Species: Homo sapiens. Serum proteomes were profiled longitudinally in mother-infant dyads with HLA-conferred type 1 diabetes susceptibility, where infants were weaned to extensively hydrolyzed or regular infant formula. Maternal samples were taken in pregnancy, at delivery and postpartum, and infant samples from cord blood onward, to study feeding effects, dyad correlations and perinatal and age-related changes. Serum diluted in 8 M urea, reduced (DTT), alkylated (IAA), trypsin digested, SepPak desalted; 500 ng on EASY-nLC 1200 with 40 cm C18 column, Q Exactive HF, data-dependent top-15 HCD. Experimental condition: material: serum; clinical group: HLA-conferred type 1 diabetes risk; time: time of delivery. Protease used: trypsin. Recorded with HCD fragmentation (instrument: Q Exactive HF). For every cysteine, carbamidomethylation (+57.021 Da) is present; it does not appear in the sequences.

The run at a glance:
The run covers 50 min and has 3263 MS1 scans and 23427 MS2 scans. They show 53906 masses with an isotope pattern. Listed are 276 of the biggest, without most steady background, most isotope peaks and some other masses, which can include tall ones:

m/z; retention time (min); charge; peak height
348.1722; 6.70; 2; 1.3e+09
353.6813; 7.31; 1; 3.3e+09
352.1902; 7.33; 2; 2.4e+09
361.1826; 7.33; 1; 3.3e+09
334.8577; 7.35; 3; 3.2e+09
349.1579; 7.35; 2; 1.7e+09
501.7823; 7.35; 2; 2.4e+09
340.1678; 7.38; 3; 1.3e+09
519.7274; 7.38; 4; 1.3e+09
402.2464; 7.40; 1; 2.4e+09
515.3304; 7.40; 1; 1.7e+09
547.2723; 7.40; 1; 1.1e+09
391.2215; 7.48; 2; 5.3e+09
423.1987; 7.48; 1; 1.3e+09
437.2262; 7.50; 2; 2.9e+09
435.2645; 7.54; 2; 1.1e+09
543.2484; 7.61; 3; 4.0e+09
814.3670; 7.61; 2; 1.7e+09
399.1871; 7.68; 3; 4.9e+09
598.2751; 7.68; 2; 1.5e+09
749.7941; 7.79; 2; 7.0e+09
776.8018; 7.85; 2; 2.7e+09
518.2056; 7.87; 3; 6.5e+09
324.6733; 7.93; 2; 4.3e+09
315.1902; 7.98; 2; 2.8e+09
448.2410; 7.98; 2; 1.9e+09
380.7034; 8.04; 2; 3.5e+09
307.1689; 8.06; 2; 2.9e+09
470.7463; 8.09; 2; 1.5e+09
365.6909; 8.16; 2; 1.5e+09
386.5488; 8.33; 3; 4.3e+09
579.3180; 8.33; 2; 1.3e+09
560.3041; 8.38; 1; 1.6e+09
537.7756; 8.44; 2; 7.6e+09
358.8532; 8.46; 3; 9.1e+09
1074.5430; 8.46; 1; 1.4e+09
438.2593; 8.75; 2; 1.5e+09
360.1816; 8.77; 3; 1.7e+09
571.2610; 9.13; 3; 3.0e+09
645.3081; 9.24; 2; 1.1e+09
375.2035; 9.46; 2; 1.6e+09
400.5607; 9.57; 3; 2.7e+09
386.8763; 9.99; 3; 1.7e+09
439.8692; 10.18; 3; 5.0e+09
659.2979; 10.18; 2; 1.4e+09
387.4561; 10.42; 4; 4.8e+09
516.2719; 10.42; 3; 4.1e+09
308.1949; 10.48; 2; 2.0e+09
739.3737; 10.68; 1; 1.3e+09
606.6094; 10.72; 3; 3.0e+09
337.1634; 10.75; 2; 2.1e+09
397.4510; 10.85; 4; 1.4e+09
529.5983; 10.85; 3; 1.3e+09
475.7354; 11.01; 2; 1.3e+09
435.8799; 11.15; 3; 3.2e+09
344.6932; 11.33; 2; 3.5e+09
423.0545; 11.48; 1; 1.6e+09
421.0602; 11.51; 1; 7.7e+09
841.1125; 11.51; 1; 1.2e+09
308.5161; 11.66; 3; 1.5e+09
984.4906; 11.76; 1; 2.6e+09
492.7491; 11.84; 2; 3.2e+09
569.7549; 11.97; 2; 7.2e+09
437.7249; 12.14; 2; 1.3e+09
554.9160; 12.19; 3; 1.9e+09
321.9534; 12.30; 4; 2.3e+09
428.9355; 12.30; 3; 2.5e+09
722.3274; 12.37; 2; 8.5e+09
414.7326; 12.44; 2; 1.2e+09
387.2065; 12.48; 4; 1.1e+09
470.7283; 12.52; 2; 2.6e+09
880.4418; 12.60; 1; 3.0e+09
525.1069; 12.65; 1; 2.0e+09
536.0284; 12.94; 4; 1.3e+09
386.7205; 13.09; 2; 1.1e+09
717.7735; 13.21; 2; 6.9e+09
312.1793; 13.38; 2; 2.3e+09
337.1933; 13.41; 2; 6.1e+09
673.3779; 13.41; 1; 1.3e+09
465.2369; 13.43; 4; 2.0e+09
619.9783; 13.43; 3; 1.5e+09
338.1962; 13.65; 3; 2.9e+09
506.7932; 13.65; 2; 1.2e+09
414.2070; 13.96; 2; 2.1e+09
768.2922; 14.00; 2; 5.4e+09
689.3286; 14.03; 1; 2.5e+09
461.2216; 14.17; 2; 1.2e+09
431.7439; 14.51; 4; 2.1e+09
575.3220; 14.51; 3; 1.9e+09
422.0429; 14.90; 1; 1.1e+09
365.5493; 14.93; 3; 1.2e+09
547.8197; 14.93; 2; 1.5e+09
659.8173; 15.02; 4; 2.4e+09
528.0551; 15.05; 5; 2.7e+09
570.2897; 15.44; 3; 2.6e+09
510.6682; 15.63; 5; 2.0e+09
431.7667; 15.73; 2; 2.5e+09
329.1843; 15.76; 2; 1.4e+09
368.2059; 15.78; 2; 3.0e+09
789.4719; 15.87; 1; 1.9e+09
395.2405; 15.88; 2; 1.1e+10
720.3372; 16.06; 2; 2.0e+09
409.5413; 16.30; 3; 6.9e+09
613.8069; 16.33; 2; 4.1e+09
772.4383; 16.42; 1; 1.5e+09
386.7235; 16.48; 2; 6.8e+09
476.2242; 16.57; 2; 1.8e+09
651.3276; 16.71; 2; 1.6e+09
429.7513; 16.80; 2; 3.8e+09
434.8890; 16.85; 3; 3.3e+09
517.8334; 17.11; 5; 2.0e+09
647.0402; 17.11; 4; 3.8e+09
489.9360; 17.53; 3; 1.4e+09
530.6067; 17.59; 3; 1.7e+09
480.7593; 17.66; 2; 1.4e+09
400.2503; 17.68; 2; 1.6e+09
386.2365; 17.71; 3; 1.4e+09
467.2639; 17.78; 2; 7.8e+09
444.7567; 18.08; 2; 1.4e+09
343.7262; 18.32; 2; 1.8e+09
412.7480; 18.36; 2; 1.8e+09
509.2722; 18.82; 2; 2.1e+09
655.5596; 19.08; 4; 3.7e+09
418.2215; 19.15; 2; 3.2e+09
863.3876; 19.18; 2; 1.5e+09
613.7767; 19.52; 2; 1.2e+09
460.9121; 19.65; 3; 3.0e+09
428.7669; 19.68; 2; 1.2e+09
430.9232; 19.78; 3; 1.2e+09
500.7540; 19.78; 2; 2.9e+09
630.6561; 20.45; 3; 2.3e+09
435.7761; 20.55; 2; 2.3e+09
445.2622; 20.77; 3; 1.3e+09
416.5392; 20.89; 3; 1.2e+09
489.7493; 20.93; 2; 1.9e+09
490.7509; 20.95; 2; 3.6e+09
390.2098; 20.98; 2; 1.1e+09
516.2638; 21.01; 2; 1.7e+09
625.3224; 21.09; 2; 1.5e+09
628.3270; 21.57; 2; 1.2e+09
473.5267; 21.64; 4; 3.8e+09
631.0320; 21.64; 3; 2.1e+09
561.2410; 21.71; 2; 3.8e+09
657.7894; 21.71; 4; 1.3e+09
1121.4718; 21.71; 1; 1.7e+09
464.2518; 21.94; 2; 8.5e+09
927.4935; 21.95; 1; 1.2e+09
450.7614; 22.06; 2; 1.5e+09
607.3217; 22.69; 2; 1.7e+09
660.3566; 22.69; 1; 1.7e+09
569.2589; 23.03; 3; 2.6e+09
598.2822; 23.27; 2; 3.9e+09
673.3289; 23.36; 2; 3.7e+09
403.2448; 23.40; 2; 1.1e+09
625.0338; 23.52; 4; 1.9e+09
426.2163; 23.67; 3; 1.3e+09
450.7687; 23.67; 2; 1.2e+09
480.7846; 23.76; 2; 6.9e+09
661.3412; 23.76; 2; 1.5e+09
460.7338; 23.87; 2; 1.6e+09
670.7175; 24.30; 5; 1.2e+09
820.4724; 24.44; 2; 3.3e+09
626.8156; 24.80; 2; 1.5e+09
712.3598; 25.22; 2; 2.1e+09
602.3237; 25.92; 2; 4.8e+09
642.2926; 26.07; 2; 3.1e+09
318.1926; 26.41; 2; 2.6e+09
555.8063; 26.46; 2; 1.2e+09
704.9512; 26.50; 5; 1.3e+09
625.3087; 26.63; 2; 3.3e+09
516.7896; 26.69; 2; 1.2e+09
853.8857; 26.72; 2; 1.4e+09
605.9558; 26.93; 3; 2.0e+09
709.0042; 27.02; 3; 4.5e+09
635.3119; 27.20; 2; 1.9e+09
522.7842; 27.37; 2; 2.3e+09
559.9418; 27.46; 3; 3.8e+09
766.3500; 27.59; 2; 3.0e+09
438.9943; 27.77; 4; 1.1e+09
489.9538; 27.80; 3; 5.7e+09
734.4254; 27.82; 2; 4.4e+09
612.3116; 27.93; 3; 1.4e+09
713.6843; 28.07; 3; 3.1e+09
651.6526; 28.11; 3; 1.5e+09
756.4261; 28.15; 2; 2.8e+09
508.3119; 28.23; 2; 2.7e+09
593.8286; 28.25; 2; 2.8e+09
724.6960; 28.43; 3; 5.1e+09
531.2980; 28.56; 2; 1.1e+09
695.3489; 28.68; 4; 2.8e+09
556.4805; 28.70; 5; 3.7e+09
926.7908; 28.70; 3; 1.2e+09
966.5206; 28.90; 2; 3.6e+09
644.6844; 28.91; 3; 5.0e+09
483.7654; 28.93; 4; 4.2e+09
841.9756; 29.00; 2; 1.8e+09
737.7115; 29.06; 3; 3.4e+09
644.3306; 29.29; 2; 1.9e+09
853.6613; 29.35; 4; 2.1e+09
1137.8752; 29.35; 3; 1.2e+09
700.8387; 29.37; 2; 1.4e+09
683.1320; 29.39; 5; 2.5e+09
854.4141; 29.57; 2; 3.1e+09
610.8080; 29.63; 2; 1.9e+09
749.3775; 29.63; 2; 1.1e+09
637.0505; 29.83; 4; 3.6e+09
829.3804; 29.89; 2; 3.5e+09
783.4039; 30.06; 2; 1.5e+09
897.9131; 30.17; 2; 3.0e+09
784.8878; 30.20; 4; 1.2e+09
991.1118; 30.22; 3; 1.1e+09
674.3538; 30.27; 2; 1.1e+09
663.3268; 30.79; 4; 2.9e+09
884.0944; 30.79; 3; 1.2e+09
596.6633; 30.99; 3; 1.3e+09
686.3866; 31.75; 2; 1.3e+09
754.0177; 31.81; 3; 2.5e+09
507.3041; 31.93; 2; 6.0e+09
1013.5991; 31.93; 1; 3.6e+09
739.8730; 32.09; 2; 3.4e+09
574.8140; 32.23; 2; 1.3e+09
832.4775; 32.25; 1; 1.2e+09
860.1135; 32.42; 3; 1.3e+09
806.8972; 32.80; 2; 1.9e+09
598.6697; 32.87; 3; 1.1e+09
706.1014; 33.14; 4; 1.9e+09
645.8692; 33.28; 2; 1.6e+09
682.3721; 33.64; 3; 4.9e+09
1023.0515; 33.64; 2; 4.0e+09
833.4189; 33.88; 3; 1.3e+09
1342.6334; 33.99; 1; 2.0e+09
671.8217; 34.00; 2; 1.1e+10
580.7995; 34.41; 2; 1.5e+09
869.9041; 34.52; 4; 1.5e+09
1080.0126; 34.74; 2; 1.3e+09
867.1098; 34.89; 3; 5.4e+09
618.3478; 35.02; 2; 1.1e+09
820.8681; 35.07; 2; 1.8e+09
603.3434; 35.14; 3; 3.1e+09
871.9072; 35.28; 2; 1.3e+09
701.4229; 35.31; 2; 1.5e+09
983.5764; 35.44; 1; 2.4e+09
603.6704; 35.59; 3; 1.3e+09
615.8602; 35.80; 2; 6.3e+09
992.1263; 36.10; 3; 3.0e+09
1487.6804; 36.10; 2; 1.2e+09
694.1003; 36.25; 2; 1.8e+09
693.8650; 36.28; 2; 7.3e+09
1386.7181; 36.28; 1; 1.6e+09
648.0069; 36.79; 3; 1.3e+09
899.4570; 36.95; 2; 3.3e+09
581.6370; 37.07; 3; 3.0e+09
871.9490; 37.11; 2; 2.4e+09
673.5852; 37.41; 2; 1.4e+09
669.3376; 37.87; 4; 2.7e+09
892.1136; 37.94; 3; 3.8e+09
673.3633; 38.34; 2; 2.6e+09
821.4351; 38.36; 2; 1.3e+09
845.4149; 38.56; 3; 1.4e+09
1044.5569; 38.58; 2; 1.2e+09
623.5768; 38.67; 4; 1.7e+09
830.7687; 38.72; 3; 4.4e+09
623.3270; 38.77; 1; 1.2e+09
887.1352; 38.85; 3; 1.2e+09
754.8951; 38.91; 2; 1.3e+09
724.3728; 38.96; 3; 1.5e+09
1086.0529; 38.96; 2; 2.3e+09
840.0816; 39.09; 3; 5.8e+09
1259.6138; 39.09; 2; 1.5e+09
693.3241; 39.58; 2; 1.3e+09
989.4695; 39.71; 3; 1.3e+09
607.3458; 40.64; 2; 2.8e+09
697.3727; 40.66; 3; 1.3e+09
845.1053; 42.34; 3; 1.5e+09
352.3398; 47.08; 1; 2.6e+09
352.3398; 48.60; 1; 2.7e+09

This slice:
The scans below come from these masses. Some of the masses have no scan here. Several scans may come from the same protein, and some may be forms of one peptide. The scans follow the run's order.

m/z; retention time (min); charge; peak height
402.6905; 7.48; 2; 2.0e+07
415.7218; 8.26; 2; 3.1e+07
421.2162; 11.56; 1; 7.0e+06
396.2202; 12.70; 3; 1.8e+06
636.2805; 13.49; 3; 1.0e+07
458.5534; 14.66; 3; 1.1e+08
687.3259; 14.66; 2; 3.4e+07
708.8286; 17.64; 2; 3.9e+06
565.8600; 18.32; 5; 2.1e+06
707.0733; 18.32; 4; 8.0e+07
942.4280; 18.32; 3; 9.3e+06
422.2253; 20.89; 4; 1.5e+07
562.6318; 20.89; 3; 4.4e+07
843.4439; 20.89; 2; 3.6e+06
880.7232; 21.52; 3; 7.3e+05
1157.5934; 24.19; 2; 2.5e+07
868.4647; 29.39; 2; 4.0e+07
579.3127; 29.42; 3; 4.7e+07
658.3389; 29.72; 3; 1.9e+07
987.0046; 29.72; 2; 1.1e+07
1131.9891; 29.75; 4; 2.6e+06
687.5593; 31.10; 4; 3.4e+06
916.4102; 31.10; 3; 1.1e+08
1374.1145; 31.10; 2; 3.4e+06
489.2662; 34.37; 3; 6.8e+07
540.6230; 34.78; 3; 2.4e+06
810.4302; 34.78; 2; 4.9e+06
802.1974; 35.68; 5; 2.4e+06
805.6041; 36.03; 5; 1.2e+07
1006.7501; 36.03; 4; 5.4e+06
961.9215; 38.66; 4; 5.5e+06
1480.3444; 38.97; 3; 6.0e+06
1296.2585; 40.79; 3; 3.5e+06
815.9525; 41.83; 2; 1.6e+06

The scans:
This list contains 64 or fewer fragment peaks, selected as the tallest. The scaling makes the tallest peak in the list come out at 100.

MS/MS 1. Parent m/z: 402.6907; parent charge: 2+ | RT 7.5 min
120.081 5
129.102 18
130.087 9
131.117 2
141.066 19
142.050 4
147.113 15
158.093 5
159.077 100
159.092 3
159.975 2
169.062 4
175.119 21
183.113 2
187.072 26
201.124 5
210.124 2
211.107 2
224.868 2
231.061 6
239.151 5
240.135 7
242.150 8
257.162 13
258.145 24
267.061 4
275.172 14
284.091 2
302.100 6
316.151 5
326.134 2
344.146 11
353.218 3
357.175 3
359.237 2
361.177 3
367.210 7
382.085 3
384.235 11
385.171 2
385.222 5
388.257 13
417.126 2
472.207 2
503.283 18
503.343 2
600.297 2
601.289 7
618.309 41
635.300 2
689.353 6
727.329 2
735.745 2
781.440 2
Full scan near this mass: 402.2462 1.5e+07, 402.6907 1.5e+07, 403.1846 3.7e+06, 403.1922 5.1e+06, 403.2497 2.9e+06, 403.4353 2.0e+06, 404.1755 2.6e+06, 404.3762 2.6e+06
Ion assignments:
y1: 147.113
y2: 275.172
y3: 388.257
y4: 503.283
y5: 618.309
y6: 689.353
b2: 187.072
b3: 302.100
b4: 417.126
y1-H2O: 129.102
y1-NH3: 130.087
y2-H2O: 257.162
y2-NH3: 258.145
y5-H2O: 600.297
y5-NH3: 601.289
b2-H2O: 169.062
b3-H2O: 284.091
a2: 159.077
DD internal: 231.061
LQ internal: 242.150
DDL internal: 344.146
DLQ internal: 357.175
DDLQ internal: 472.207
Peptide call: DADDLQK [firm]
From: Apolipoprotein E (APOE, P02649)

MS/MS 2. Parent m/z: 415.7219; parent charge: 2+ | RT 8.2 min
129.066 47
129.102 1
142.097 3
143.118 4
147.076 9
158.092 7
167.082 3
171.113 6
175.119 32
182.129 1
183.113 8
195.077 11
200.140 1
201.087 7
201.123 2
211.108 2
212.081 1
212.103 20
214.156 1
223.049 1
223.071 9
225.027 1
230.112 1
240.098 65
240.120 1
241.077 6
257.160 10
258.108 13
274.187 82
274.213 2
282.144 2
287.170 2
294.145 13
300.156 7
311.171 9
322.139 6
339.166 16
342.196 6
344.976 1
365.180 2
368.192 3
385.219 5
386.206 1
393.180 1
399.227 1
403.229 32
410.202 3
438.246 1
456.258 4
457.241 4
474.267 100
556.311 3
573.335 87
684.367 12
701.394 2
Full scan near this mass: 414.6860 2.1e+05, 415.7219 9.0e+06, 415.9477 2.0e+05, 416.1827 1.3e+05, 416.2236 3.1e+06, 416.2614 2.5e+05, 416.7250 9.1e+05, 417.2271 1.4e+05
Ion assignments:
y1: 175.119
y2: 274.187
y3: 403.229
y4: 474.267
y5: 573.335
y5++: 287.170
y6: 701.394
b2: 258.108
y1-NH3: 158.092
y2-NH3: 257.160
y3-H2O: 385.219
y3-NH3: 386.206
y4-H2O: 456.258
y4-NH3: 457.241
y5-NH3: 556.311
y6-NH3: 684.367
y6-H2O++: 342.196
b2-H2O: 240.098
b3-H2O: 339.166
b4-H2O: 410.202
a2: 230.112
VA-CO internal: 143.118
VA internal: 171.113
AE internal: 201.087
VAE-H2O internal: 282.144
VAE internal: 300.156
Peptide call: EQVAEVR [firm]
From: Apolipoprotein E (APOE, P02649)

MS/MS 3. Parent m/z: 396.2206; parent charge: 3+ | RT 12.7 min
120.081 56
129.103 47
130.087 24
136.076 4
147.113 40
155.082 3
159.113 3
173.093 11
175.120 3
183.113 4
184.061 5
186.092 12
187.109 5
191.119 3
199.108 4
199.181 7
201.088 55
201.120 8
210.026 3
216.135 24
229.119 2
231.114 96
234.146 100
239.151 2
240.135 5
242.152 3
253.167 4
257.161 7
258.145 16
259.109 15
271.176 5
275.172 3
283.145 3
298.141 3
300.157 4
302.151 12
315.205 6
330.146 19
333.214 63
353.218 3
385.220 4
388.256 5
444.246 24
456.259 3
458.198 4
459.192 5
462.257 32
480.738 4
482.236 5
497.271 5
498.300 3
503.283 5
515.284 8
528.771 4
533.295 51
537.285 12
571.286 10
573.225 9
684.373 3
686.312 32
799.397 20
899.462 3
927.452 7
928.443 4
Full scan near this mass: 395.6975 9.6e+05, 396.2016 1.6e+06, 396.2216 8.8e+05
Relative to scan 1, the neutral mass is about 382.27 Da heavier. The peaks in common include scan 1's y1, y2, y3 and y4. Shifted by that mass: scan 1's b3 to 684.373 (b6 here), b4 to 799.397 (b7 here).
Ion assignments:
y1: 147.113
y2: 275.172
y3: 388.256
y4: 503.283
y8++: 480.738
y9++: 537.285
b4: 498.300
b6: 684.373
b7: 799.397
y1-H2O: 129.103
y1-NH3: 130.087
y2-H2O: 257.161
y2-NH3: 258.145
y9-NH3++: 528.771
a2: 199.181
Peptide call: LLRDADDLQK [firm]
From: Apolipoprotein E (APOE, P02649)

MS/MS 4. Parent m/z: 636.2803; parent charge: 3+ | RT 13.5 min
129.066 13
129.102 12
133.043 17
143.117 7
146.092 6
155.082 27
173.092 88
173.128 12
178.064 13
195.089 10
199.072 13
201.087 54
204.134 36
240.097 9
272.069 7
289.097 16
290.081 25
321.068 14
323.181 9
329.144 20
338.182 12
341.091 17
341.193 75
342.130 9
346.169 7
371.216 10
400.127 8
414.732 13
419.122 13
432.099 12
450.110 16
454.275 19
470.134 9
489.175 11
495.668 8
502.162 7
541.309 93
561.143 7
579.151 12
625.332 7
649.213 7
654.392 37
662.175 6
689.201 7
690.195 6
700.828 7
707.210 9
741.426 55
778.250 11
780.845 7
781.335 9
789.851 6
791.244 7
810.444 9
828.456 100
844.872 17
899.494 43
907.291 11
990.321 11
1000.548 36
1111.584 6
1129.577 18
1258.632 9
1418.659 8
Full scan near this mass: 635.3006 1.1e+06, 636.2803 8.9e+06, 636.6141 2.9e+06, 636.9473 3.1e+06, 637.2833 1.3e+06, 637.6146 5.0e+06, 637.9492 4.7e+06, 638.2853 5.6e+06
Ion assignments:
y2: 204.134
y3: 341.193
y4: 454.275
y5: 541.309
y6: 654.392
y7: 741.426
y7++: 371.216
y8: 828.456
y8++: 414.732
y9: 899.494
y10: 1000.548
y11: 1129.577
y12: 1258.632
y13: 1418.659
y14++: 789.851
b2: 201.087
b3: 329.144
b4: 489.175
b5: 649.213
b6: 778.250
b7: 907.291
y1-H2O: 129.102
y3-H2O: 323.181
y8-H2O: 810.444
y11-H2O: 1111.584
y13-H2O++: 700.828
y14-H2O++: 780.845
y14-NH3++: 781.335
y15-H2O++: 844.872
b8-H2O: 990.321
a2: 173.092
HG internal: 195.089
CE-H2O internal: 272.069
QC internal: 289.097
CE internal: 290.081
CC internal: 321.068
SLH internal: 338.182
CEE internal: 419.122
CCE-H2O internal: 432.099
CCE internal: 450.110
CCEE internal: 579.151
imm C(cam): 133.043
Peptide call: AEQCCEETASSISLHGK [firm]
From: Complement component C9 (C9, P02748)

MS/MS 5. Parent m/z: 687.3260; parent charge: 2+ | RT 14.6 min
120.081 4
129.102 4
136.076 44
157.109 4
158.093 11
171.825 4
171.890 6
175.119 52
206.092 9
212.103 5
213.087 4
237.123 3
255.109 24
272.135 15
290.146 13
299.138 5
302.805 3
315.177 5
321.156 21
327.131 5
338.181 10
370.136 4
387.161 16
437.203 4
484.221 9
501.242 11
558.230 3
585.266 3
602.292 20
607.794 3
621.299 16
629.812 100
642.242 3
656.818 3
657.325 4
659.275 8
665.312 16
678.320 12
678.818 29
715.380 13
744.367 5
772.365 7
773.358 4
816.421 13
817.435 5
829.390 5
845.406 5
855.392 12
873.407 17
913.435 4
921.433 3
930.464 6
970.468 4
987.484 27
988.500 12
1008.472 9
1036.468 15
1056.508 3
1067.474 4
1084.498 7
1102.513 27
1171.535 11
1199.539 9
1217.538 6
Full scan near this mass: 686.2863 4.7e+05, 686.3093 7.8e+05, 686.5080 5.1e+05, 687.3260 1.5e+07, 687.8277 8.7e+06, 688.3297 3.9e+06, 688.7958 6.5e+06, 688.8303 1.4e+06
Ion assignments:
y1: 175.119
y2: 338.181
y3: 501.242
y4: 602.292
y5: 715.380
y6: 816.421
y7: 930.464
y8: 987.484
y9: 1102.513
y10++: 629.812
b2: 272.135
b3: 387.161
b5: 558.230
b6: 659.275
b7: 772.365
b8: 873.407
b8++: 437.203
b9: 1036.468
b10: 1199.539
y1-H2O: 157.109
y1-NH3: 158.093
y2-NH3: 321.156
y3-NH3: 484.221
y4-NH3: 585.266
y7-NH3: 913.435
y8-NH3: 970.468
y9-H2O: 1084.498
y10-NH3++: 621.299
b2-NH3: 255.109
b3-NH3: 370.136
b6-NH3: 642.242
b8-H2O: 855.392
a7: 744.367
a8: 845.406
a9: 1008.472
a10: 1171.535
precursor-H2O++: 678.320
precursor-NH3++: 678.818
YY-CO internal: 299.138
YY internal: 327.131
imm Y: 136.076
Peptide call: DRDGNTLTYYR [firm]
From: Complement component C9 (C9, P02748)

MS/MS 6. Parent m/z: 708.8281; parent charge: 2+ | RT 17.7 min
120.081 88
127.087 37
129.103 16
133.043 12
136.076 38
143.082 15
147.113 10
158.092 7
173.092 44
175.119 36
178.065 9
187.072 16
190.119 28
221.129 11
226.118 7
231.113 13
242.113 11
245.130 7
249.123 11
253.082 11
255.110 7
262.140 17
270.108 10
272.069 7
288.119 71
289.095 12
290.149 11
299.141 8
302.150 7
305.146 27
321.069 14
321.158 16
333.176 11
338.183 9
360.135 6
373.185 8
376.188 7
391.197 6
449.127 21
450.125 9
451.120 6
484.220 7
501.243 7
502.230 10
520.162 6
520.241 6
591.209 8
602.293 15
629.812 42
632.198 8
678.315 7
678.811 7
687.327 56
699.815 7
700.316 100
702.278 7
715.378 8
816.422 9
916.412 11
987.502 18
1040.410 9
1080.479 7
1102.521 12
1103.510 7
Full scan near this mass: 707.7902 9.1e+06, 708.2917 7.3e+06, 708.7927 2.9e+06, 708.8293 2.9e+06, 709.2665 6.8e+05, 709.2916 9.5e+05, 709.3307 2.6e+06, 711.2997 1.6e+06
Relative to scan 5, the neutral mass is about 43.00 Da heavier. Recurring here: scan 5's y1, y2, y3, y4, y5, y6, y9 and y10++. Moved by the same mass: that scan's b6 to 702.278, b8 to 916.412.
Ion assignments:
y1: 175.119
y2: 338.183
y3: 501.243
y4: 602.293
y5: 715.378
y6: 816.422
y9: 1102.521
y10++: 629.812
b6: 702.278
b8: 916.412
y1-NH3: 158.092
y2-NH3: 321.158
y3-NH3: 484.220
precursor-NH3++: 700.316
imm Y: 136.076
Peptide call: [Carbamyl]-DRDGNTLTYYR [fair]
From: Complement component C9 (C9, P02748), if the peptide is right

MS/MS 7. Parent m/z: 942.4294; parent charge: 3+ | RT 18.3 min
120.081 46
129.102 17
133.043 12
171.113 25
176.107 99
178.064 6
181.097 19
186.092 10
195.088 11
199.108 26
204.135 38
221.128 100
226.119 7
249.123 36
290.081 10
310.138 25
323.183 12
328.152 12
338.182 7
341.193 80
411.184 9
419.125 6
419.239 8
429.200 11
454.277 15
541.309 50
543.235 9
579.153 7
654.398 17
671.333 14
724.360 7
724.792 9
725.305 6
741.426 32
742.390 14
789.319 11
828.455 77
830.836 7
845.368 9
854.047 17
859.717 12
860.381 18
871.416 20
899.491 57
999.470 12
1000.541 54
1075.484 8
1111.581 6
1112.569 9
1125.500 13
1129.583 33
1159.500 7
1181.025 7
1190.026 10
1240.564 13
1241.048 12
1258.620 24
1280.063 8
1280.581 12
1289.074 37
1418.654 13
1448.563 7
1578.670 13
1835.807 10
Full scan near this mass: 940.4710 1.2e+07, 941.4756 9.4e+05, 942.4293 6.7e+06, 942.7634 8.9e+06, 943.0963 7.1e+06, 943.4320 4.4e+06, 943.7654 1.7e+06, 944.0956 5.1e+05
Compared with scan 4, the neutral mass is about 918.45 Da heavier. Shared peaks include scan 4's y6, y7, y8, y9, y10, y11, y12 and y13.
Ion assignments:
y2: 204.135
y3: 341.193
y4: 454.277
y5: 541.309
y6: 654.398
y7: 741.426
y8: 828.455
y9: 899.491
y10: 1000.541
y11: 1129.583
y12: 1258.620
y13: 1418.654
y14: 1578.670
y16: 1835.807
y20++: 1125.500
y21++: 1190.026
y22++: 1240.564
y23++: 1289.074
y23+++: 859.717
b2: 249.123
y1-H2O: 129.102
y3-H2O: 323.183
y11-H2O: 1111.581
y11-NH3: 1112.569
y15-NH3++: 845.368
y21-H2O++: 1181.025
y23-H2O++: 1280.063
y23-NH3++: 1280.581
a2: 221.128
TP-CO internal: 171.113
TP-H2O internal: 181.097
HG internal: 195.088
TP internal: 199.108
CE internal: 290.081
PTE-H2O internal: 310.138
PTE internal: 328.152
SLH internal: 338.182
CEE internal: 419.125
TPTE internal: 429.200
CCEE internal: 579.153
PTETNK internal: 671.333
imm F: 120.081
imm C(cam): 133.043
Peptide call: FTPTETNKAEQCCEETASSISLHGK [firm]
From: Complement component C9 (C9, P02748)

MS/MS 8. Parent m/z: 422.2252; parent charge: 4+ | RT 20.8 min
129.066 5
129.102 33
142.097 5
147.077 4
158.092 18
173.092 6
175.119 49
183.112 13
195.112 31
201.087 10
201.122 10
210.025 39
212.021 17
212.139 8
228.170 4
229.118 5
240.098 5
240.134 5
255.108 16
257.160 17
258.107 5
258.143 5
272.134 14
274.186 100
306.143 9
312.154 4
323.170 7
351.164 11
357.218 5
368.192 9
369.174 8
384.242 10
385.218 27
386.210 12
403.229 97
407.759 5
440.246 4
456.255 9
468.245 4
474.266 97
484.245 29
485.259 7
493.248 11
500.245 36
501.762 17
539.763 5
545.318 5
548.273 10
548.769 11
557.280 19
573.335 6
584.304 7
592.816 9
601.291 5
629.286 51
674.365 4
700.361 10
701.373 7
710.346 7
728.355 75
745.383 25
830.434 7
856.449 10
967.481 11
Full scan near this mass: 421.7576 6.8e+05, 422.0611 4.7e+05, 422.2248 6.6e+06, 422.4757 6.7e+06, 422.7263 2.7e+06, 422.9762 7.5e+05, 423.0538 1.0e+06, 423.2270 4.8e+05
Relative to scan 2, this peptide measures about 855.44 Da heavier. Shared peaks include scan 2's y1, y2, y3, y4 and y5.
Ion assignments:
y1: 175.119
y2: 274.186
y3: 403.229
y4: 474.266
y5: 573.335
y7: 830.434
b2: 272.134
b3: 385.218
b4: 500.245
b5: 629.286
b6: 728.355
b7: 856.449
b8++: 493.248
b9++: 557.280
y1-NH3: 158.092
y2-NH3: 257.160
y4-H2O: 456.255
b2-NH3: 255.108
b3-NH3: 368.192
b5-H2O++: 306.143
b6-H2O: 710.346
b8-H2O: 967.481
b8-H2O++: 484.245
b9-H2O++: 548.273
b9-NH3++: 548.769
a5: 601.291
a6: 700.361
AE-CO internal: 173.092
AE internal: 201.087
LD-CO internal: 201.122
VK internal: 228.170
LD internal: 229.118
EQ-H2O internal: 240.098
KE-H2O internal: 240.134
EQ internal: 258.107
KE internal: 258.143
Peptide call: DRLDEVKEQVAEVR [firm]
From: Apolipoprotein E (APOE, P02649)

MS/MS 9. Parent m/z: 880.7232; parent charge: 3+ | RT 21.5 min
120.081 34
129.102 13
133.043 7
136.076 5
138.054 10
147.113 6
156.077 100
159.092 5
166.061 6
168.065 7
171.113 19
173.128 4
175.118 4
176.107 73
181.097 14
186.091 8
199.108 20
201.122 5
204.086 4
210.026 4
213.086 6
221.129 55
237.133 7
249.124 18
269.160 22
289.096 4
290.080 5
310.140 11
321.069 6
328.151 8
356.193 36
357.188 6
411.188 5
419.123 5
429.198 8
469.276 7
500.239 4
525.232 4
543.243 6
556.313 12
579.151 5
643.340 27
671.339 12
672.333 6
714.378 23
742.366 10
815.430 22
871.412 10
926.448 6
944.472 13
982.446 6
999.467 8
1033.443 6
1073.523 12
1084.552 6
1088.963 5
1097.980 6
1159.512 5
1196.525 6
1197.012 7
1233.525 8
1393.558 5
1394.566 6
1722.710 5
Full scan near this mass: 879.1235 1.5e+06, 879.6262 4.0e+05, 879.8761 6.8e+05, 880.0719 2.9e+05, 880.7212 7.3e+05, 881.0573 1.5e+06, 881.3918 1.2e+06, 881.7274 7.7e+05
Relative to scan 7, the neutral mass is about 185.12 Da lighter. The peaks in common include that scan's b2. Shifted by that mass: that scan's y3 to 156.077 (y1 here), y4 to 269.160 (y2 here), y5 to 356.193 (y3 here), y6 to 469.276 (y4 here), y7 to 556.313 (y5 here).
Ion assignments:
y1: 156.077
y2: 269.160
y3: 356.193
y4: 469.276
y5: 556.313
y6: 643.340
y7: 714.378
y8: 815.430
y9: 944.472
y10: 1073.523
y11: 1233.525
y12: 1393.558
y17++: 982.446
y21++: 1196.525
b2: 249.124
y9-H2O: 926.448
y19-NH3++: 1088.963
a2: 221.129
TP-CO internal: 171.113
SI-CO internal: 173.128
TP-H2O internal: 181.097
TP internal: 199.108
SI internal: 201.122
QC internal: 289.096
CE internal: 290.080
PTE-H2O internal: 310.140
CC internal: 321.069
PTE internal: 328.151
CEE internal: 419.123
TPTE internal: 429.198
PTETN internal: 543.243
CCEE internal: 579.151
PTETNK internal: 671.339
imm F: 120.081
imm C(cam): 133.043
y12 iso1: 1394.566
Peptide call: FTPTETNKAEQCCEETASSISLH [firm]
From: Complement component C9 (C9, P02748)

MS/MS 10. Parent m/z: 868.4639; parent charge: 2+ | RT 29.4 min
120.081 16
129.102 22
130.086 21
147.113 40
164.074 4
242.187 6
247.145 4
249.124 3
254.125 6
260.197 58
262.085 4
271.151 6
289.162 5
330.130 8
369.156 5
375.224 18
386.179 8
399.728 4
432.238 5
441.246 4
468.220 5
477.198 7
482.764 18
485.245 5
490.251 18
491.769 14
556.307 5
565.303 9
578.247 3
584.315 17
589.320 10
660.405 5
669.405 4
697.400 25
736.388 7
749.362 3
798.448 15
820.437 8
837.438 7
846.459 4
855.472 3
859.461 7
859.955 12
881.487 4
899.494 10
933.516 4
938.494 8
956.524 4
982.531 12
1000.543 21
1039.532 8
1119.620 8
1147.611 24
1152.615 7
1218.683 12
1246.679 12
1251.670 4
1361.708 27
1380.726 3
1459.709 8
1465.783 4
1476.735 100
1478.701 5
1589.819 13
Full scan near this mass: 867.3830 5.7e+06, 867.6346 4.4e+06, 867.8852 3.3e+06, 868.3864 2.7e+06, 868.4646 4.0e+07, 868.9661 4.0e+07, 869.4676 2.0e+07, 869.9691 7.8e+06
Ion assignments:
y1: 147.113
y2: 260.197
y3: 375.224
y4: 490.251
y5: 589.320
y6: 736.388
y7: 837.438
y9: 1039.532
y10: 1152.615
y13: 1465.783
b2: 271.151
b3: 386.179
b4: 485.245
b5: 584.315
b6: 697.400
b7: 798.448
b7++: 399.728
b8: 899.494
b9: 1000.543
b10: 1147.611
b11: 1246.679
b12: 1361.708
b13: 1476.735
b14: 1589.819
y1-H2O: 129.102
y1-NH3: 130.086
y2-H2O: 242.187
b2-NH3: 254.125
b3-NH3: 369.156
b4-NH3: 468.220
b8-H2O: 881.487
b8-H2O++: 441.246
b9-H2O: 982.531
b9-H2O++: 491.769
b10-H2O++: 565.303
b13-NH3: 1459.709
a6: 669.405
a10: 1119.620
a11: 1218.683
precursor-H2O++: 859.461
precursor-NH3++: 859.955
FV internal: 247.145
TF internal: 249.124
VDD internal: 330.130
FVDD internal: 477.198
imm F: 120.081
Peptide call: NRDVVLTTTFVDDIK [firm]
From: Complement component C9 (C9, P02748)

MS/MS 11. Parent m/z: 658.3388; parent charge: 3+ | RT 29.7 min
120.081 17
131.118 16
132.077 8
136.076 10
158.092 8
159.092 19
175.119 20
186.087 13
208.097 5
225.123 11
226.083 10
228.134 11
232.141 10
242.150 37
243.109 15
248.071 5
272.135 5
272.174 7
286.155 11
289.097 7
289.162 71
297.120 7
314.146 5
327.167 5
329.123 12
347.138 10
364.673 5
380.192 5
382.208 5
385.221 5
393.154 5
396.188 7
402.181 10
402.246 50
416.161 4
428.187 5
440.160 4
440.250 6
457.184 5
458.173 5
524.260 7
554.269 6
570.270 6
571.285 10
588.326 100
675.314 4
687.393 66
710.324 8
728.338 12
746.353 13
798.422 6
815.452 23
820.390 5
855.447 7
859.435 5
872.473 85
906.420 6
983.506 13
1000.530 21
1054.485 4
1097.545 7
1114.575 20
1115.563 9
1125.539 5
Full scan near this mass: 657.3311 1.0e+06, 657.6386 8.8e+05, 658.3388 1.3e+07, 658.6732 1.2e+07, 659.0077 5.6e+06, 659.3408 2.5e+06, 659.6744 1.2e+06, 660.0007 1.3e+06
Ion assignments:
y1: 175.119
y2: 232.141
y3: 289.162
y4: 402.246
y5: 588.326
y6: 687.393
y7: 815.452
y8: 872.473
y9: 1000.530
y10: 1114.575
b2: 242.150
b3: 402.181
b6: 675.314
b7: 746.353
b8: 859.435
y1-NH3: 158.092
y3-NH3: 272.135
y4-NH3: 385.221
y5-NH3++: 286.155
y7-NH3: 798.422
y8-NH3: 855.447
y9-NH3: 983.506
y10-NH3: 1097.545
b2-NH3: 225.123
b5-H2O: 570.270
b7-H2O: 728.338
QG internal: 186.087
LN internal: 228.134
NQ internal: 243.109
CS internal: 248.071
QC internal: 289.097
QGQ internal: 314.146
CSV internal: 347.138
NQGQ internal: 428.187
imm W: 159.092
Peptide call: IQCSVSALNQGQVWIGGR [firm]
From: Bone marrow proteoglycan (PRG2, P13727)

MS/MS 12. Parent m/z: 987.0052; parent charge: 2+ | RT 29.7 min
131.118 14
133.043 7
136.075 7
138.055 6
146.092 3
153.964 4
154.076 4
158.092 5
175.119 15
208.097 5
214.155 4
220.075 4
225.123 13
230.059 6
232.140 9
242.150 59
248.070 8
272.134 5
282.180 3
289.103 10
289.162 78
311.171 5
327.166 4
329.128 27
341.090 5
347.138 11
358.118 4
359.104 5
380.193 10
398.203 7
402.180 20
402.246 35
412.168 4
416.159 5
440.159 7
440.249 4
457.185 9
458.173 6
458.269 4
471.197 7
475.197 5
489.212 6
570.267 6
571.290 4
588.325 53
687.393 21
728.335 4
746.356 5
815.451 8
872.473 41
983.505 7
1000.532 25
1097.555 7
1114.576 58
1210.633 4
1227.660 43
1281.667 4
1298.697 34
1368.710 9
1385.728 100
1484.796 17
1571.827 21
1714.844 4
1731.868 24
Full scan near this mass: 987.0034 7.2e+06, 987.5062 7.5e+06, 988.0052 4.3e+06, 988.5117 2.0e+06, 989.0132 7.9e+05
Same neutral mass as scan 11, in a different charge state and at about the same time. Recurring here: scan 11's y3, y4, y5, y6, y7, y8, y9 and y10.
Ion assignments:
y1: 175.119
y2: 232.140
y3: 289.162
y4: 402.246
y5: 588.325
y6: 687.393
y7: 815.451
y8: 872.473
y9: 1000.532
y10: 1114.576
y11: 1227.660
y12: 1298.697
y13: 1385.728
y14: 1484.796
y15: 1571.827
y16: 1731.868
b2: 242.150
b3: 402.180
b4: 489.212
b7: 746.356
y1-NH3: 158.092
y3-NH3: 272.134
y9-NH3: 983.505
y10-NH3: 1097.555
y11-NH3: 1210.633
y12-NH3: 1281.667
y13-NH3: 1368.710
y16-NH3: 1714.844
b2-NH3: 225.123
b4-H2O: 471.197
b5-H2O: 570.267
b7-H2O: 728.335
a2: 214.155
CS-CO internal: 220.075
CS-H2O internal: 230.059
CS internal: 248.070
CSV-H2O internal: 329.128
CSV internal: 347.138
QCSV internal: 475.197
imm C(cam): 133.043
Peptide call: IQCSVSALNQGQVWIGGR [firm]
From: Bone marrow proteoglycan (PRG2, P13727)

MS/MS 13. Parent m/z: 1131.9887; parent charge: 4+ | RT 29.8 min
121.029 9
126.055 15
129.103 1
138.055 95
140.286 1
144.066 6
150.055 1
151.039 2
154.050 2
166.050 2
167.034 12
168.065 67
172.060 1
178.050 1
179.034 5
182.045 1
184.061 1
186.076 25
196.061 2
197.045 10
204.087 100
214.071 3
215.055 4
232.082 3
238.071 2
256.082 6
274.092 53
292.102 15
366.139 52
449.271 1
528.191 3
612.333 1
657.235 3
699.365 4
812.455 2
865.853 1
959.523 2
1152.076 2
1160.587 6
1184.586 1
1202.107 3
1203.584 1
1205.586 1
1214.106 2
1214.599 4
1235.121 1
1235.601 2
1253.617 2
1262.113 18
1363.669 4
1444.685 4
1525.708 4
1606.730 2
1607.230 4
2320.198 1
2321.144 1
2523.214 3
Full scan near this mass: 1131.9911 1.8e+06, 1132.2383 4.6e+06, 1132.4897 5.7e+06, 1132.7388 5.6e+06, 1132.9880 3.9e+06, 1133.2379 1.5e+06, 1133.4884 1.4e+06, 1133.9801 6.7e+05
Ion assignments:
y4: 449.271
y5: 612.333
y6: 699.365
y7: 812.455
y8: 959.523
y1-H2O: 129.103
HexNAc fragment: 138.055
HexNAc fragment: 144.066
HexNAc-2H2O: 168.065
HexNAc-H2O: 186.076
HexNAc: 204.087
NeuAc-H2O: 274.092
NeuAc: 292.102
HexHexNAc: 366.139
Hex2HexNAc: 528.191
HexHexNAcNeuAc: 657.235
Y0++: 1160.587
Y1++: 1262.113
Y2++: 1363.669
Y3++: 1444.685
Y4++: 1525.708
Y5++: 1606.730
Y1: 2523.214
Y5++ iso1: 1607.230
Peptide call: FSYSKN[Glycan:HexNAc4Hex5NeuAc2]ETYQLFLSYSSKK [good]
From: Complement component C9 (C9, P02748)

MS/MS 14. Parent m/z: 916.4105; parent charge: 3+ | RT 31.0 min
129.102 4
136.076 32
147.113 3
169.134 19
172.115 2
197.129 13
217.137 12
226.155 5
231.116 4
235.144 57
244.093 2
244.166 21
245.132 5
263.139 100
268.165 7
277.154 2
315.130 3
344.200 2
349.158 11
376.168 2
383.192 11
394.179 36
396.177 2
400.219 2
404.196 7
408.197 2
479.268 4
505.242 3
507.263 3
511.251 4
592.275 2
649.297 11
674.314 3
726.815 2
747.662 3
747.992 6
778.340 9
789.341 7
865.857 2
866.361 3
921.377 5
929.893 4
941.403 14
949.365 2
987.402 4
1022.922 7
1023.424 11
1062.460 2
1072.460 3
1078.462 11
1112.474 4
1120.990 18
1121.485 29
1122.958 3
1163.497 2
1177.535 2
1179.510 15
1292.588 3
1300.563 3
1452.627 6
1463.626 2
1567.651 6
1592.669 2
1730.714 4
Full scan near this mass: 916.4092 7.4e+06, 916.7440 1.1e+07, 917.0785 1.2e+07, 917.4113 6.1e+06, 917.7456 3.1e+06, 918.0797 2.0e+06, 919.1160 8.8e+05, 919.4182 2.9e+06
Ion assignments:
y1: 147.113
y2: 244.166
y3: 404.196
y4: 505.242
y5: 592.275
y6: 649.297
y7: 778.340
y8: 941.403
y9: 1078.462
y10: 1179.510
y11: 1292.588
y12: 1452.627
y12++: 726.815
y13: 1567.651
y14: 1730.714
y14++: 865.857
y15++: 929.893
y16++: 987.402
y17++: 1022.922
y18++: 1072.460
y19++: 1120.990
y20++: 1177.535
b2: 263.139
b3: 394.179
b4: 507.263
y1-H2O: 129.102
y2-H2O: 226.155
y15-NH3++: 921.377
y19-NH3++: 1112.474
b2-H2O: 245.132
b3-H2O: 376.168
a2: 235.144
a4: 479.268
PV-CO internal: 169.134
PV internal: 197.129
VM internal: 231.116
DQ internal: 244.093
PVA internal: 268.165
ADQ internal: 315.130
VML internal: 344.200
PVAD internal: 383.192
PVADQ internal: 511.251
PVADQY internal: 674.314
imm Y: 136.076
y14++ iso1: 866.361
y17++ iso1: 1023.424
y19++ iso1: 1121.485
Peptide call: YVMLPVADQYDCITHYEGSTCPK [firm]
From: Haptoglobin-related protein (HPR, P00739)

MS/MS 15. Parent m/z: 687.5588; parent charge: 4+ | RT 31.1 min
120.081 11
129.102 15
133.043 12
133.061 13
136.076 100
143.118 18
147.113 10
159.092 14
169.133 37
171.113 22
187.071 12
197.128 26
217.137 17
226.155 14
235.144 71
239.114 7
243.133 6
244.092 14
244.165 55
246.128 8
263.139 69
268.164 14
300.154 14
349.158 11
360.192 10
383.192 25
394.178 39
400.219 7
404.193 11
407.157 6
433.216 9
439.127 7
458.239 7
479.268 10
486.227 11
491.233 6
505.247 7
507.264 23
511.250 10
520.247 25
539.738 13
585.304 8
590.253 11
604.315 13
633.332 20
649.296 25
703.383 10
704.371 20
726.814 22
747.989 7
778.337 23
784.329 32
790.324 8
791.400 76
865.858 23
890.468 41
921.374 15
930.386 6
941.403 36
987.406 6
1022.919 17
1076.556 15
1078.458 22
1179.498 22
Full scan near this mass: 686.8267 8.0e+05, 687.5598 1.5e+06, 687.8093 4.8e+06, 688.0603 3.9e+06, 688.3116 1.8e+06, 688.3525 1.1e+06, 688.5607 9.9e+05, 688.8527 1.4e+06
The same neutral mass as scan 14, at another charge and at about the same time. Recurring here: that scan's y7, y8, y9, y10, y12++, y14++, y16++ and y17++.
Ion assignments:
y1: 147.113
y2: 244.165
y3: 404.193
y4: 505.247
y6: 649.296
y7: 778.337
y8: 941.403
y9: 1078.458
y9++: 539.738
y10: 1179.498
y10++: 590.253
y12++: 726.814
y13++: 784.329
y14++: 865.858
y16++: 987.406
y17++: 1022.919
b2: 263.139
b3: 394.178
b4: 507.264
b5: 604.315
b6: 703.383
y1-H2O: 129.102
y2-H2O: 226.155
y15-NH3++: 921.374
a2: 235.144
a4: 479.268
VA-CO internal: 143.118
PV-CO internal: 169.133
VA internal: 171.113
AD internal: 187.071
PV internal: 197.128
TH internal: 239.114
DQ internal: 244.092
PVA internal: 268.164
PVAD internal: 383.192
DQY internal: 407.157
YDC internal: 439.127
PVADQ internal: 511.250
imm C(cam): 133.043
imm Y: 136.076
Peptide call: YVMLPVADQYDCITHYEGSTCPK [firm]
From: Haptoglobin-related protein (HPR, P00739)

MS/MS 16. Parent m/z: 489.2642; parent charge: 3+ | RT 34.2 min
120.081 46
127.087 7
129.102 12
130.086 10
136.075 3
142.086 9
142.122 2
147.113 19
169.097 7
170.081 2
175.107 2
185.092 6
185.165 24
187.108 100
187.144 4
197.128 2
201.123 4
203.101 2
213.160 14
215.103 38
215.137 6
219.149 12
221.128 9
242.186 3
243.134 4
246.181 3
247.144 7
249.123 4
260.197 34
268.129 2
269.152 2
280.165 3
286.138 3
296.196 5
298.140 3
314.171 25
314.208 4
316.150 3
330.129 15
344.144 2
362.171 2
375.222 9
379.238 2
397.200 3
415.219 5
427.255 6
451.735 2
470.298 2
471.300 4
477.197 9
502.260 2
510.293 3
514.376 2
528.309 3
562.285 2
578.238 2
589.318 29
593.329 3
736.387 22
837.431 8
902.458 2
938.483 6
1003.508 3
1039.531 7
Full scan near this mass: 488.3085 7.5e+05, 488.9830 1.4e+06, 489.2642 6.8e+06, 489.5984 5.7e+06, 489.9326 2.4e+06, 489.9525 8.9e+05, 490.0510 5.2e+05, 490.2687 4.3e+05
Against scan 10, this peptide measures about 270.14 Da lighter. Shared peaks include that scan's y1, y2, y3, y5, y6, y7 and y9. Moved by the same mass: that scan's b4 to 215.103 (b2 here), b5 to 314.171 (b3 here), b6 to 427.255 (b4 here).
Ion assignments:
y1: 147.113
y2: 260.197
y3: 375.222
y5: 589.318
y6: 736.387
y7: 837.431
y8: 938.483
y9: 1039.531
b2: 215.103
b3: 314.171
b4: 427.255
y1-H2O: 129.102
y1-NH3: 130.086
y2-H2O: 242.186
b5-H2O: 510.293
a2: 187.108
TT-CO internal: 175.107
TT-H2O internal: 185.092
VL-CO internal: 185.165
LT-CO internal: 187.144
LT-H2O internal: 197.128
TT internal: 203.101
VL internal: 213.160
LT internal: 215.137
FV-CO internal: 219.149
TF-CO internal: 221.128
FV internal: 247.144
TF internal: 249.123
VLT-H2O internal: 296.196
VLT internal: 314.208
VDD internal: 330.129
DDI internal: 344.144
FVD internal: 362.171
FVDD internal: 477.197
imm F: 120.081
Peptide call: DVVLTTTFVDDIK [firm]
From: Complement component C9 (C9, P02748)

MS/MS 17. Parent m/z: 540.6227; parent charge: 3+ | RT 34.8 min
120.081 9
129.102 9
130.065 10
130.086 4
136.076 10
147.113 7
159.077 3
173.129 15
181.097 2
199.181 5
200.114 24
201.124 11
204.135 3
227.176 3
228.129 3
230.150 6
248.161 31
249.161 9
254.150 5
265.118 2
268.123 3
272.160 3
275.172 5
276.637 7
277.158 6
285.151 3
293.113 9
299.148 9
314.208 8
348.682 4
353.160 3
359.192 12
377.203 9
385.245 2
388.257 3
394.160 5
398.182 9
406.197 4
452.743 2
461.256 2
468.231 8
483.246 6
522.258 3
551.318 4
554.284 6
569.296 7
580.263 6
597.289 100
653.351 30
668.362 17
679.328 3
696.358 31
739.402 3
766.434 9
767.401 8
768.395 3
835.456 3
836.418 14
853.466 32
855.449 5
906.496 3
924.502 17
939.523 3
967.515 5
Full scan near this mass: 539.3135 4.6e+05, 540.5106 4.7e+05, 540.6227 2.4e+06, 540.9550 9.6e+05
Ion assignments:
y1: 147.113
y2: 248.161
y3: 377.203
y5: 653.351
y6: 766.434
y7: 853.466
y8: 924.502
b1: 200.114
b3: 483.246
b4: 597.289
b4++: 299.148
b5: 696.358
b5++: 348.682
b6: 767.401
b8: 967.515
y1-H2O: 129.102
y1-NH3: 130.086
y2-H2O: 230.150
y3-H2O: 359.192
y4-H2O: 522.258
y7-H2O: 835.456
y8-H2O: 906.496
b4-NH3: 580.263
b5-NH3: 679.328
b7-H2O: 836.418
a4: 569.296
a5: 668.362
a6: 739.402
AS internal: 159.077
SL-CO internal: 173.129
LI-CO internal: 199.181
SL internal: 201.124
LI internal: 227.176
ASL-H2O internal: 254.150
YE-CO internal: 265.118
ASL internal: 272.160
YE internal: 293.113
SLI internal: 314.208
ASLI internal: 385.245
YET internal: 394.160
PWN internal: 398.182
IYE internal: 406.197
imm Y: 136.076
Peptide call: [Carbamyl]-RPWNVASLIYETK [good]
From: Complement component C9 (C9, P02748)

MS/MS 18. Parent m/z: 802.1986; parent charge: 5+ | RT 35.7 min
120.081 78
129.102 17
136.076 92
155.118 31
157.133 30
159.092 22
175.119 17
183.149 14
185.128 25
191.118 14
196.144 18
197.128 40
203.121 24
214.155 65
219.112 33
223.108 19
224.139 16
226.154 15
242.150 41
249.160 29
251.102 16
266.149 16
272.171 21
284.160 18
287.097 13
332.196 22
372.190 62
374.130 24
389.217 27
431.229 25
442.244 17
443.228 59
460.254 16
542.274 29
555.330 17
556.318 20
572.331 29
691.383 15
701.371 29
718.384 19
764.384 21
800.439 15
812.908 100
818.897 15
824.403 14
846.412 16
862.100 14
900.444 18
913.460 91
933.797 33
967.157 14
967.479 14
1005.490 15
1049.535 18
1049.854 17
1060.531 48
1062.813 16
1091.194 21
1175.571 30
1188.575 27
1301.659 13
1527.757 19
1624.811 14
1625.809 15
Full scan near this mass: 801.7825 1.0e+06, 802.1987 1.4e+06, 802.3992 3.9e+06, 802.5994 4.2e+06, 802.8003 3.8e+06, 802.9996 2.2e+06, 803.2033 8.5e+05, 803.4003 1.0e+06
Ion assignments:
y1: 175.119
y4: 572.331
y5: 701.371
y6: 800.439
y10: 1188.575
y11: 1301.659
y13: 1527.757
y13++: 764.384
y14++: 812.908
y14+++: 542.274
y18+++: 718.384
y24+++: 933.797
y29+++: 1091.194
b2: 242.150
b3: 389.217
b4: 460.254
b2-H2O: 224.139
b3-NH3: 372.190
b4-H2O: 442.244
b4-NH3: 443.228
b5-H2O: 555.330
b5-NH3: 556.318
a2: 214.155
AL-CO internal: 157.133
AL internal: 185.128
FA-CO internal: 191.118
FA internal: 219.112
YS-CO internal: 223.108
PK internal: 226.154
YS internal: 251.102
GND internal: 287.097
LFA internal: 332.196
SGND internal: 374.130
imm F: 120.081
imm Y: 136.076
Peptide call: QLFALYSGNDVTDISDDRFPKPPEIAN[Ammonia-loss]GYVEHLFR [speculative]
From: Haptoglobin-related protein (HPR, P00739), if the peptide is right

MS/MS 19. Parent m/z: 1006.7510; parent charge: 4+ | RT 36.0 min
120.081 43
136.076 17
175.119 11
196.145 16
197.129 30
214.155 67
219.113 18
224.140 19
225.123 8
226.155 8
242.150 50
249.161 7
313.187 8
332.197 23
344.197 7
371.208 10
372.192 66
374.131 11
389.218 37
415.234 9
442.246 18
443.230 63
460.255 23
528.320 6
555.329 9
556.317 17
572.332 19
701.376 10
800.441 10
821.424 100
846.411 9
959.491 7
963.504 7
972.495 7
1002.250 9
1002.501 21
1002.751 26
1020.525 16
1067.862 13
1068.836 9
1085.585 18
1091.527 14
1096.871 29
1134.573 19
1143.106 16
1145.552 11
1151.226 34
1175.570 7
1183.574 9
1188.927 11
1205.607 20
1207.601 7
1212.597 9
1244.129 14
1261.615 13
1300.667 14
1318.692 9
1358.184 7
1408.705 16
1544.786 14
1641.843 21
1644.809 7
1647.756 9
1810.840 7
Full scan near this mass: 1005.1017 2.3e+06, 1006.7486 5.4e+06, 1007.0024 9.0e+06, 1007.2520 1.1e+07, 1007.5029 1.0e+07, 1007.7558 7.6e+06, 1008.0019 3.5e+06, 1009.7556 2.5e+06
Ion assignments:
y1: 175.119
y4: 572.332
y5: 701.376
y6: 800.441
y7: 963.504
y8: 1020.525
y9: 1134.573
y10: 1205.607
y11: 1318.692
y13: 1544.786
y14: 1641.843
y14++: 821.424
y18++: 1085.585
y19++: 1143.106
y21++: 1244.129
y22++: 1300.667
y23++: 1358.184
y24++: 1408.705
y25+++: 972.495
y28+++: 1067.862
y29++: 1644.809
y29+++: 1096.871
y30+++: 1151.226
y31+++: 1188.927
y32+++: 1212.597
y33+++: 1261.615
b2: 242.150
b3: 389.218
b4: 460.255
b2-H2O: 224.140
b2-NH3: 225.123
b3-H2O: 371.208
b3-NH3: 372.192
b4-H2O: 442.246
b4-NH3: 443.230
b5-H2O: 555.329
b5-NH3: 556.317
b10-H2O: 1091.527
b21-NH3++: 1183.574
a2: 214.155
precursor-H2O++++: 1002.250
precursor-NH3++++: 1002.501
FA internal: 219.113
PK internal: 226.155
LFA internal: 332.197
SGND internal: 374.131
imm F: 120.081
imm Y: 136.076
precursor-NH3++++ iso1: 1002.751
Peptide call: QLFALYSGNDVTDISDDRFPKPPEIANGYVEHLFR [firm]
From: Haptoglobin-related protein (HPR, P00739)

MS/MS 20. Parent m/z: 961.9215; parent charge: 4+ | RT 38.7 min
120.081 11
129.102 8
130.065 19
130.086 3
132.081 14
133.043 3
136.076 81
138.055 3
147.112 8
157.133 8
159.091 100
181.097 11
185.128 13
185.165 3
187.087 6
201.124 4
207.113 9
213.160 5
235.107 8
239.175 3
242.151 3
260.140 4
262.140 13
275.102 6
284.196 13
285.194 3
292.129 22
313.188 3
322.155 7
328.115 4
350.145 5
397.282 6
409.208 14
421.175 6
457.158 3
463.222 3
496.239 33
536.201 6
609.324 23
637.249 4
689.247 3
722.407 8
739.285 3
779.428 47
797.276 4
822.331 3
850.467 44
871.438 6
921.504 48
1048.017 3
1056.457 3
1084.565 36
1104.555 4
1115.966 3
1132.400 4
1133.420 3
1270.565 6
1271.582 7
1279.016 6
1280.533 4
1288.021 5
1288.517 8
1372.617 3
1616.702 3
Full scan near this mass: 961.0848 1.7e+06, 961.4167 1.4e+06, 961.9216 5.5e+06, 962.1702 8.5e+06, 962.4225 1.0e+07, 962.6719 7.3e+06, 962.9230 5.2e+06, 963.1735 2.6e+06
Ion assignments:
y1: 147.112
y2: 262.140
y3: 409.208
y4: 496.239
y5: 609.324
y6: 722.407
y7: 779.428
y8: 850.467
y9: 921.504
y10: 1084.565
b2: 292.129
b3: 421.175
b4: 536.201
b5: 637.249
b6: 797.276
b9: 1132.400
b23++: 1288.021
y1-H2O: 129.102
y1-NH3: 130.086
b2-NH3: 275.102
b23-H2O++: 1279.016
LS internal: 201.124
YA-CO internal: 207.113
YA internal: 235.107
AGI internal: 242.151
GIL internal: 284.196
AAGI internal: 313.188
LSFD internal: 463.222
imm F: 120.081
imm C(cam): 133.043
imm Y: 136.076
imm W: 159.091
b23++ iso1: 1288.517
Peptide call: YQEDTCYGDAGSAFAVHDLEEDTWYAAGILSFDK [firm]
From: Haptoglobin-related protein (HPR, P00739)

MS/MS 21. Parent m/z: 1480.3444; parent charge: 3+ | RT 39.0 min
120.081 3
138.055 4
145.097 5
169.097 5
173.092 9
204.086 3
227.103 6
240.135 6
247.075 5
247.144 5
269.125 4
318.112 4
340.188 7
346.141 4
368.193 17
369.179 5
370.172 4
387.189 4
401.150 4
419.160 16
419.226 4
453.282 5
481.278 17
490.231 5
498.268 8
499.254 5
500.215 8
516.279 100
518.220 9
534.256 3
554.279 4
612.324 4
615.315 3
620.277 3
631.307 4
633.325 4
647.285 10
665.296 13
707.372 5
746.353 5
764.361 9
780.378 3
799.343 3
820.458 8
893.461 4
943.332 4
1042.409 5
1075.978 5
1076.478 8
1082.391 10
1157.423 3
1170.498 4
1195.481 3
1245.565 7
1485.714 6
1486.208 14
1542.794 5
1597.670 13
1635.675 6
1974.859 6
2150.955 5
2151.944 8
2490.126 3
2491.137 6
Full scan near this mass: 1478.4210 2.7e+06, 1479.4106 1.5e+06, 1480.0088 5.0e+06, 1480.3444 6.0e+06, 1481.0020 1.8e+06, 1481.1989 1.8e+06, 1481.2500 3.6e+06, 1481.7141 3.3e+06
Ion assignments: -
Peptide call: unassigned

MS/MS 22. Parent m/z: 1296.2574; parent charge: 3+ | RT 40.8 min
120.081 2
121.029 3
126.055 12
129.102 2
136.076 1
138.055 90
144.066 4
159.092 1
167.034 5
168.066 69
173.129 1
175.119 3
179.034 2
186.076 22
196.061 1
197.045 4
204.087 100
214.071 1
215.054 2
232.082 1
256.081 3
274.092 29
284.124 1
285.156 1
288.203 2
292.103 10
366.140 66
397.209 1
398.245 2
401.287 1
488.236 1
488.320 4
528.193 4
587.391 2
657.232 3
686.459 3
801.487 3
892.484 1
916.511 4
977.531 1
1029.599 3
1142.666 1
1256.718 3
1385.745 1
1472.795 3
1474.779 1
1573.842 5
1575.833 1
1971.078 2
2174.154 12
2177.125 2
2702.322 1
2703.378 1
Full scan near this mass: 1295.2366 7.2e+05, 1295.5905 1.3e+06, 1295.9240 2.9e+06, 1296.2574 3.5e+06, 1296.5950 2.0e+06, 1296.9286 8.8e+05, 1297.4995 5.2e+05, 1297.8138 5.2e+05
Ion assignments:
y1: 175.119
y2: 288.203
y3: 401.287
y4: 488.320
y5: 587.391
y6: 686.459
y7: 801.487
y8: 916.511
y9: 1029.599
y10: 1142.666
y11: 1256.718
y12: 1385.745
y13: 1472.795
y14: 1573.842
b3: 285.156
b4: 398.245
y16-NH3++: 892.484
HexNAc fragment: 138.055
HexNAc fragment: 144.066
HexNAc-2H2O: 168.066
HexNAc-H2O: 186.076
HexNAc: 204.087
NeuAc-H2O: 274.092
NeuAc: 292.103
HexHexNAc: 366.140
Hex2HexNAc: 528.193
HexHexNAcNeuAc: 657.232
Y0: 1971.078
Y1: 2174.154
Peptide call: AVN[Glycan:HexNAc4Hex5NeuAc1]ITSENLIDDVVSLIR via the M+2 peak [good]
From: Complement component C9 (C9, P02748)

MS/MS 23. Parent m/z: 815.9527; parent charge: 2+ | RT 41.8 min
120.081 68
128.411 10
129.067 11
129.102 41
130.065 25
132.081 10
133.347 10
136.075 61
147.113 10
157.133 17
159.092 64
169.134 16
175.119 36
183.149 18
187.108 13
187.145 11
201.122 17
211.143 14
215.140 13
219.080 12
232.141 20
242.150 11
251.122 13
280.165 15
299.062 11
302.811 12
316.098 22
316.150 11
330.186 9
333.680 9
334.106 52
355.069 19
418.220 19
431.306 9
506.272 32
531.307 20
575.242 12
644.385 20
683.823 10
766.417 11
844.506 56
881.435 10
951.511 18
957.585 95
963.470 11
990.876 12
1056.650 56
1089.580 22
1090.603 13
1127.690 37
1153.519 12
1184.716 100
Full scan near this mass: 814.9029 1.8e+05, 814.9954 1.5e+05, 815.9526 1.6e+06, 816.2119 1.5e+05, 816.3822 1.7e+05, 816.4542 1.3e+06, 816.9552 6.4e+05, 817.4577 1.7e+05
Ion assignments:
y1: 175.119
y2: 232.141
y3: 418.220
y4: 531.307
y5: 644.385
y7: 844.506
y8: 957.585
y9: 1056.650
y10: 1127.690
y11: 1184.716
b2: 219.080
b3: 334.106
b6: 575.242
b3-H2O: 316.098
GA internal: 129.067
IS internal: 201.122
LGA internal: 242.150
SDL internal: 316.150
imm W: 159.092
Peptide call: MSDLGAVISLLLWGR [firm]
From: Haptoglobin-related protein (HPR, P00739)

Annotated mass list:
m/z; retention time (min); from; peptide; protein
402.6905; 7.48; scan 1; DADDLQK; APOE
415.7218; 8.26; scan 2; EQVAEVR; APOE
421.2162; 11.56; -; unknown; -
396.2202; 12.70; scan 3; LLRDADDLQK; APOE
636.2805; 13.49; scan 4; AEQCCEETASSISLHGK; C9
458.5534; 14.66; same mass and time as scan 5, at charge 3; DRDGNTLTYYR; C9
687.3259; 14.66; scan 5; DRDGNTLTYYR; C9
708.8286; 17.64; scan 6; [Carbamyl]-DRDGNTLTYYR (uncertain); C9, if the peptide is right
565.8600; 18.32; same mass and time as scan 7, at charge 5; FTPTETNKAEQCCEETASSISLHGK; C9
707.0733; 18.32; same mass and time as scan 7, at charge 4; FTPTETNKAEQCCEETASSISLHGK; C9
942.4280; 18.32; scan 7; FTPTETNKAEQCCEETASSISLHGK; C9
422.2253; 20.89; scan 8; DRLDEVKEQVAEVR; APOE
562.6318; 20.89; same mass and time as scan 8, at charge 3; DRLDEVKEQVAEVR; APOE
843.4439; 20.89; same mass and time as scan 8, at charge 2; DRLDEVKEQVAEVR; APOE
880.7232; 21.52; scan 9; FTPTETNKAEQCCEETASSISLH; C9
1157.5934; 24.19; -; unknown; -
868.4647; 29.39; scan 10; NRDVVLTTTFVDDIK; C9
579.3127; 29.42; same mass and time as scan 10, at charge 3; NRDVVLTTTFVDDIK; C9
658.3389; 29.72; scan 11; IQCSVSALNQGQVWIGGR; PRG2
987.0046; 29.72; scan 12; IQCSVSALNQGQVWIGGR; PRG2
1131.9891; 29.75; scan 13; FSYSKN[Glycan:HexNAc4Hex5NeuAc2]ETYQLFLSYSSKK; C9
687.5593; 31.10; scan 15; YVMLPVADQYDCITHYEGSTCPK; HPR
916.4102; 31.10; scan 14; YVMLPVADQYDCITHYEGSTCPK; HPR
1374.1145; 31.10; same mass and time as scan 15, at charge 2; YVMLPVADQYDCITHYEGSTCPK; HPR
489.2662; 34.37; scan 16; DVVLTTTFVDDIK; C9
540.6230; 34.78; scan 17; [Carbamyl]-RPWNVASLIYETK; C9
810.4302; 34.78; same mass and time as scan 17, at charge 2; [Carbamyl]-RPWNVASLIYETK; C9
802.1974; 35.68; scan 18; QLFALYSGNDVTDISDDRFPKPPEIAN[Ammonia-loss]GYVEHLFR (only a guess); HPR, if the peptide is right
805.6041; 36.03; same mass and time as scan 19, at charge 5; QLFALYSGNDVTDISDDRFPKPPEIANGYVEHLFR; HPR
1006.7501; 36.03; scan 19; QLFALYSGNDVTDISDDRFPKPPEIANGYVEHLFR; HPR
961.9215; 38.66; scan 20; YQEDTCYGDAGSAFAVHDLEEDTWYAAGILSFDK; HPR
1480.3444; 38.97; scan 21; unknown; -
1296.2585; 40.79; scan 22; AVN[Glycan:HexNAc4Hex5NeuAc1]ITSENLIDDVVSLIR via the M+2 peak; C9
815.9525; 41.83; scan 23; MSDLGAVISLLLWGR; HPR

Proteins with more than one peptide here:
- Scans 1, 2, 3 and 8: 4 peptides of Apolipoprotein E (APOE, P02649). These scans cover residues 166-175 and 245-258 of its 317 residues.
- Scans 4, 5, 7, 9, 10, 13, 16, 17 and 22: 9 peptides of Complement component C9 (C9, P02748). These scans cover residues 184-207, 243-267, 272-290, 310-324 and 413-430 of its 559 residues. Scan 6 may belong here too.
- Scans 14, 15, 19, 20 and 23: 4 peptides of Haptoglobin-related protein (HPR, P00739). These scans cover residues 1-50, 240-262 and 288-321 of its 348 residues. Scan 18 may belong here too.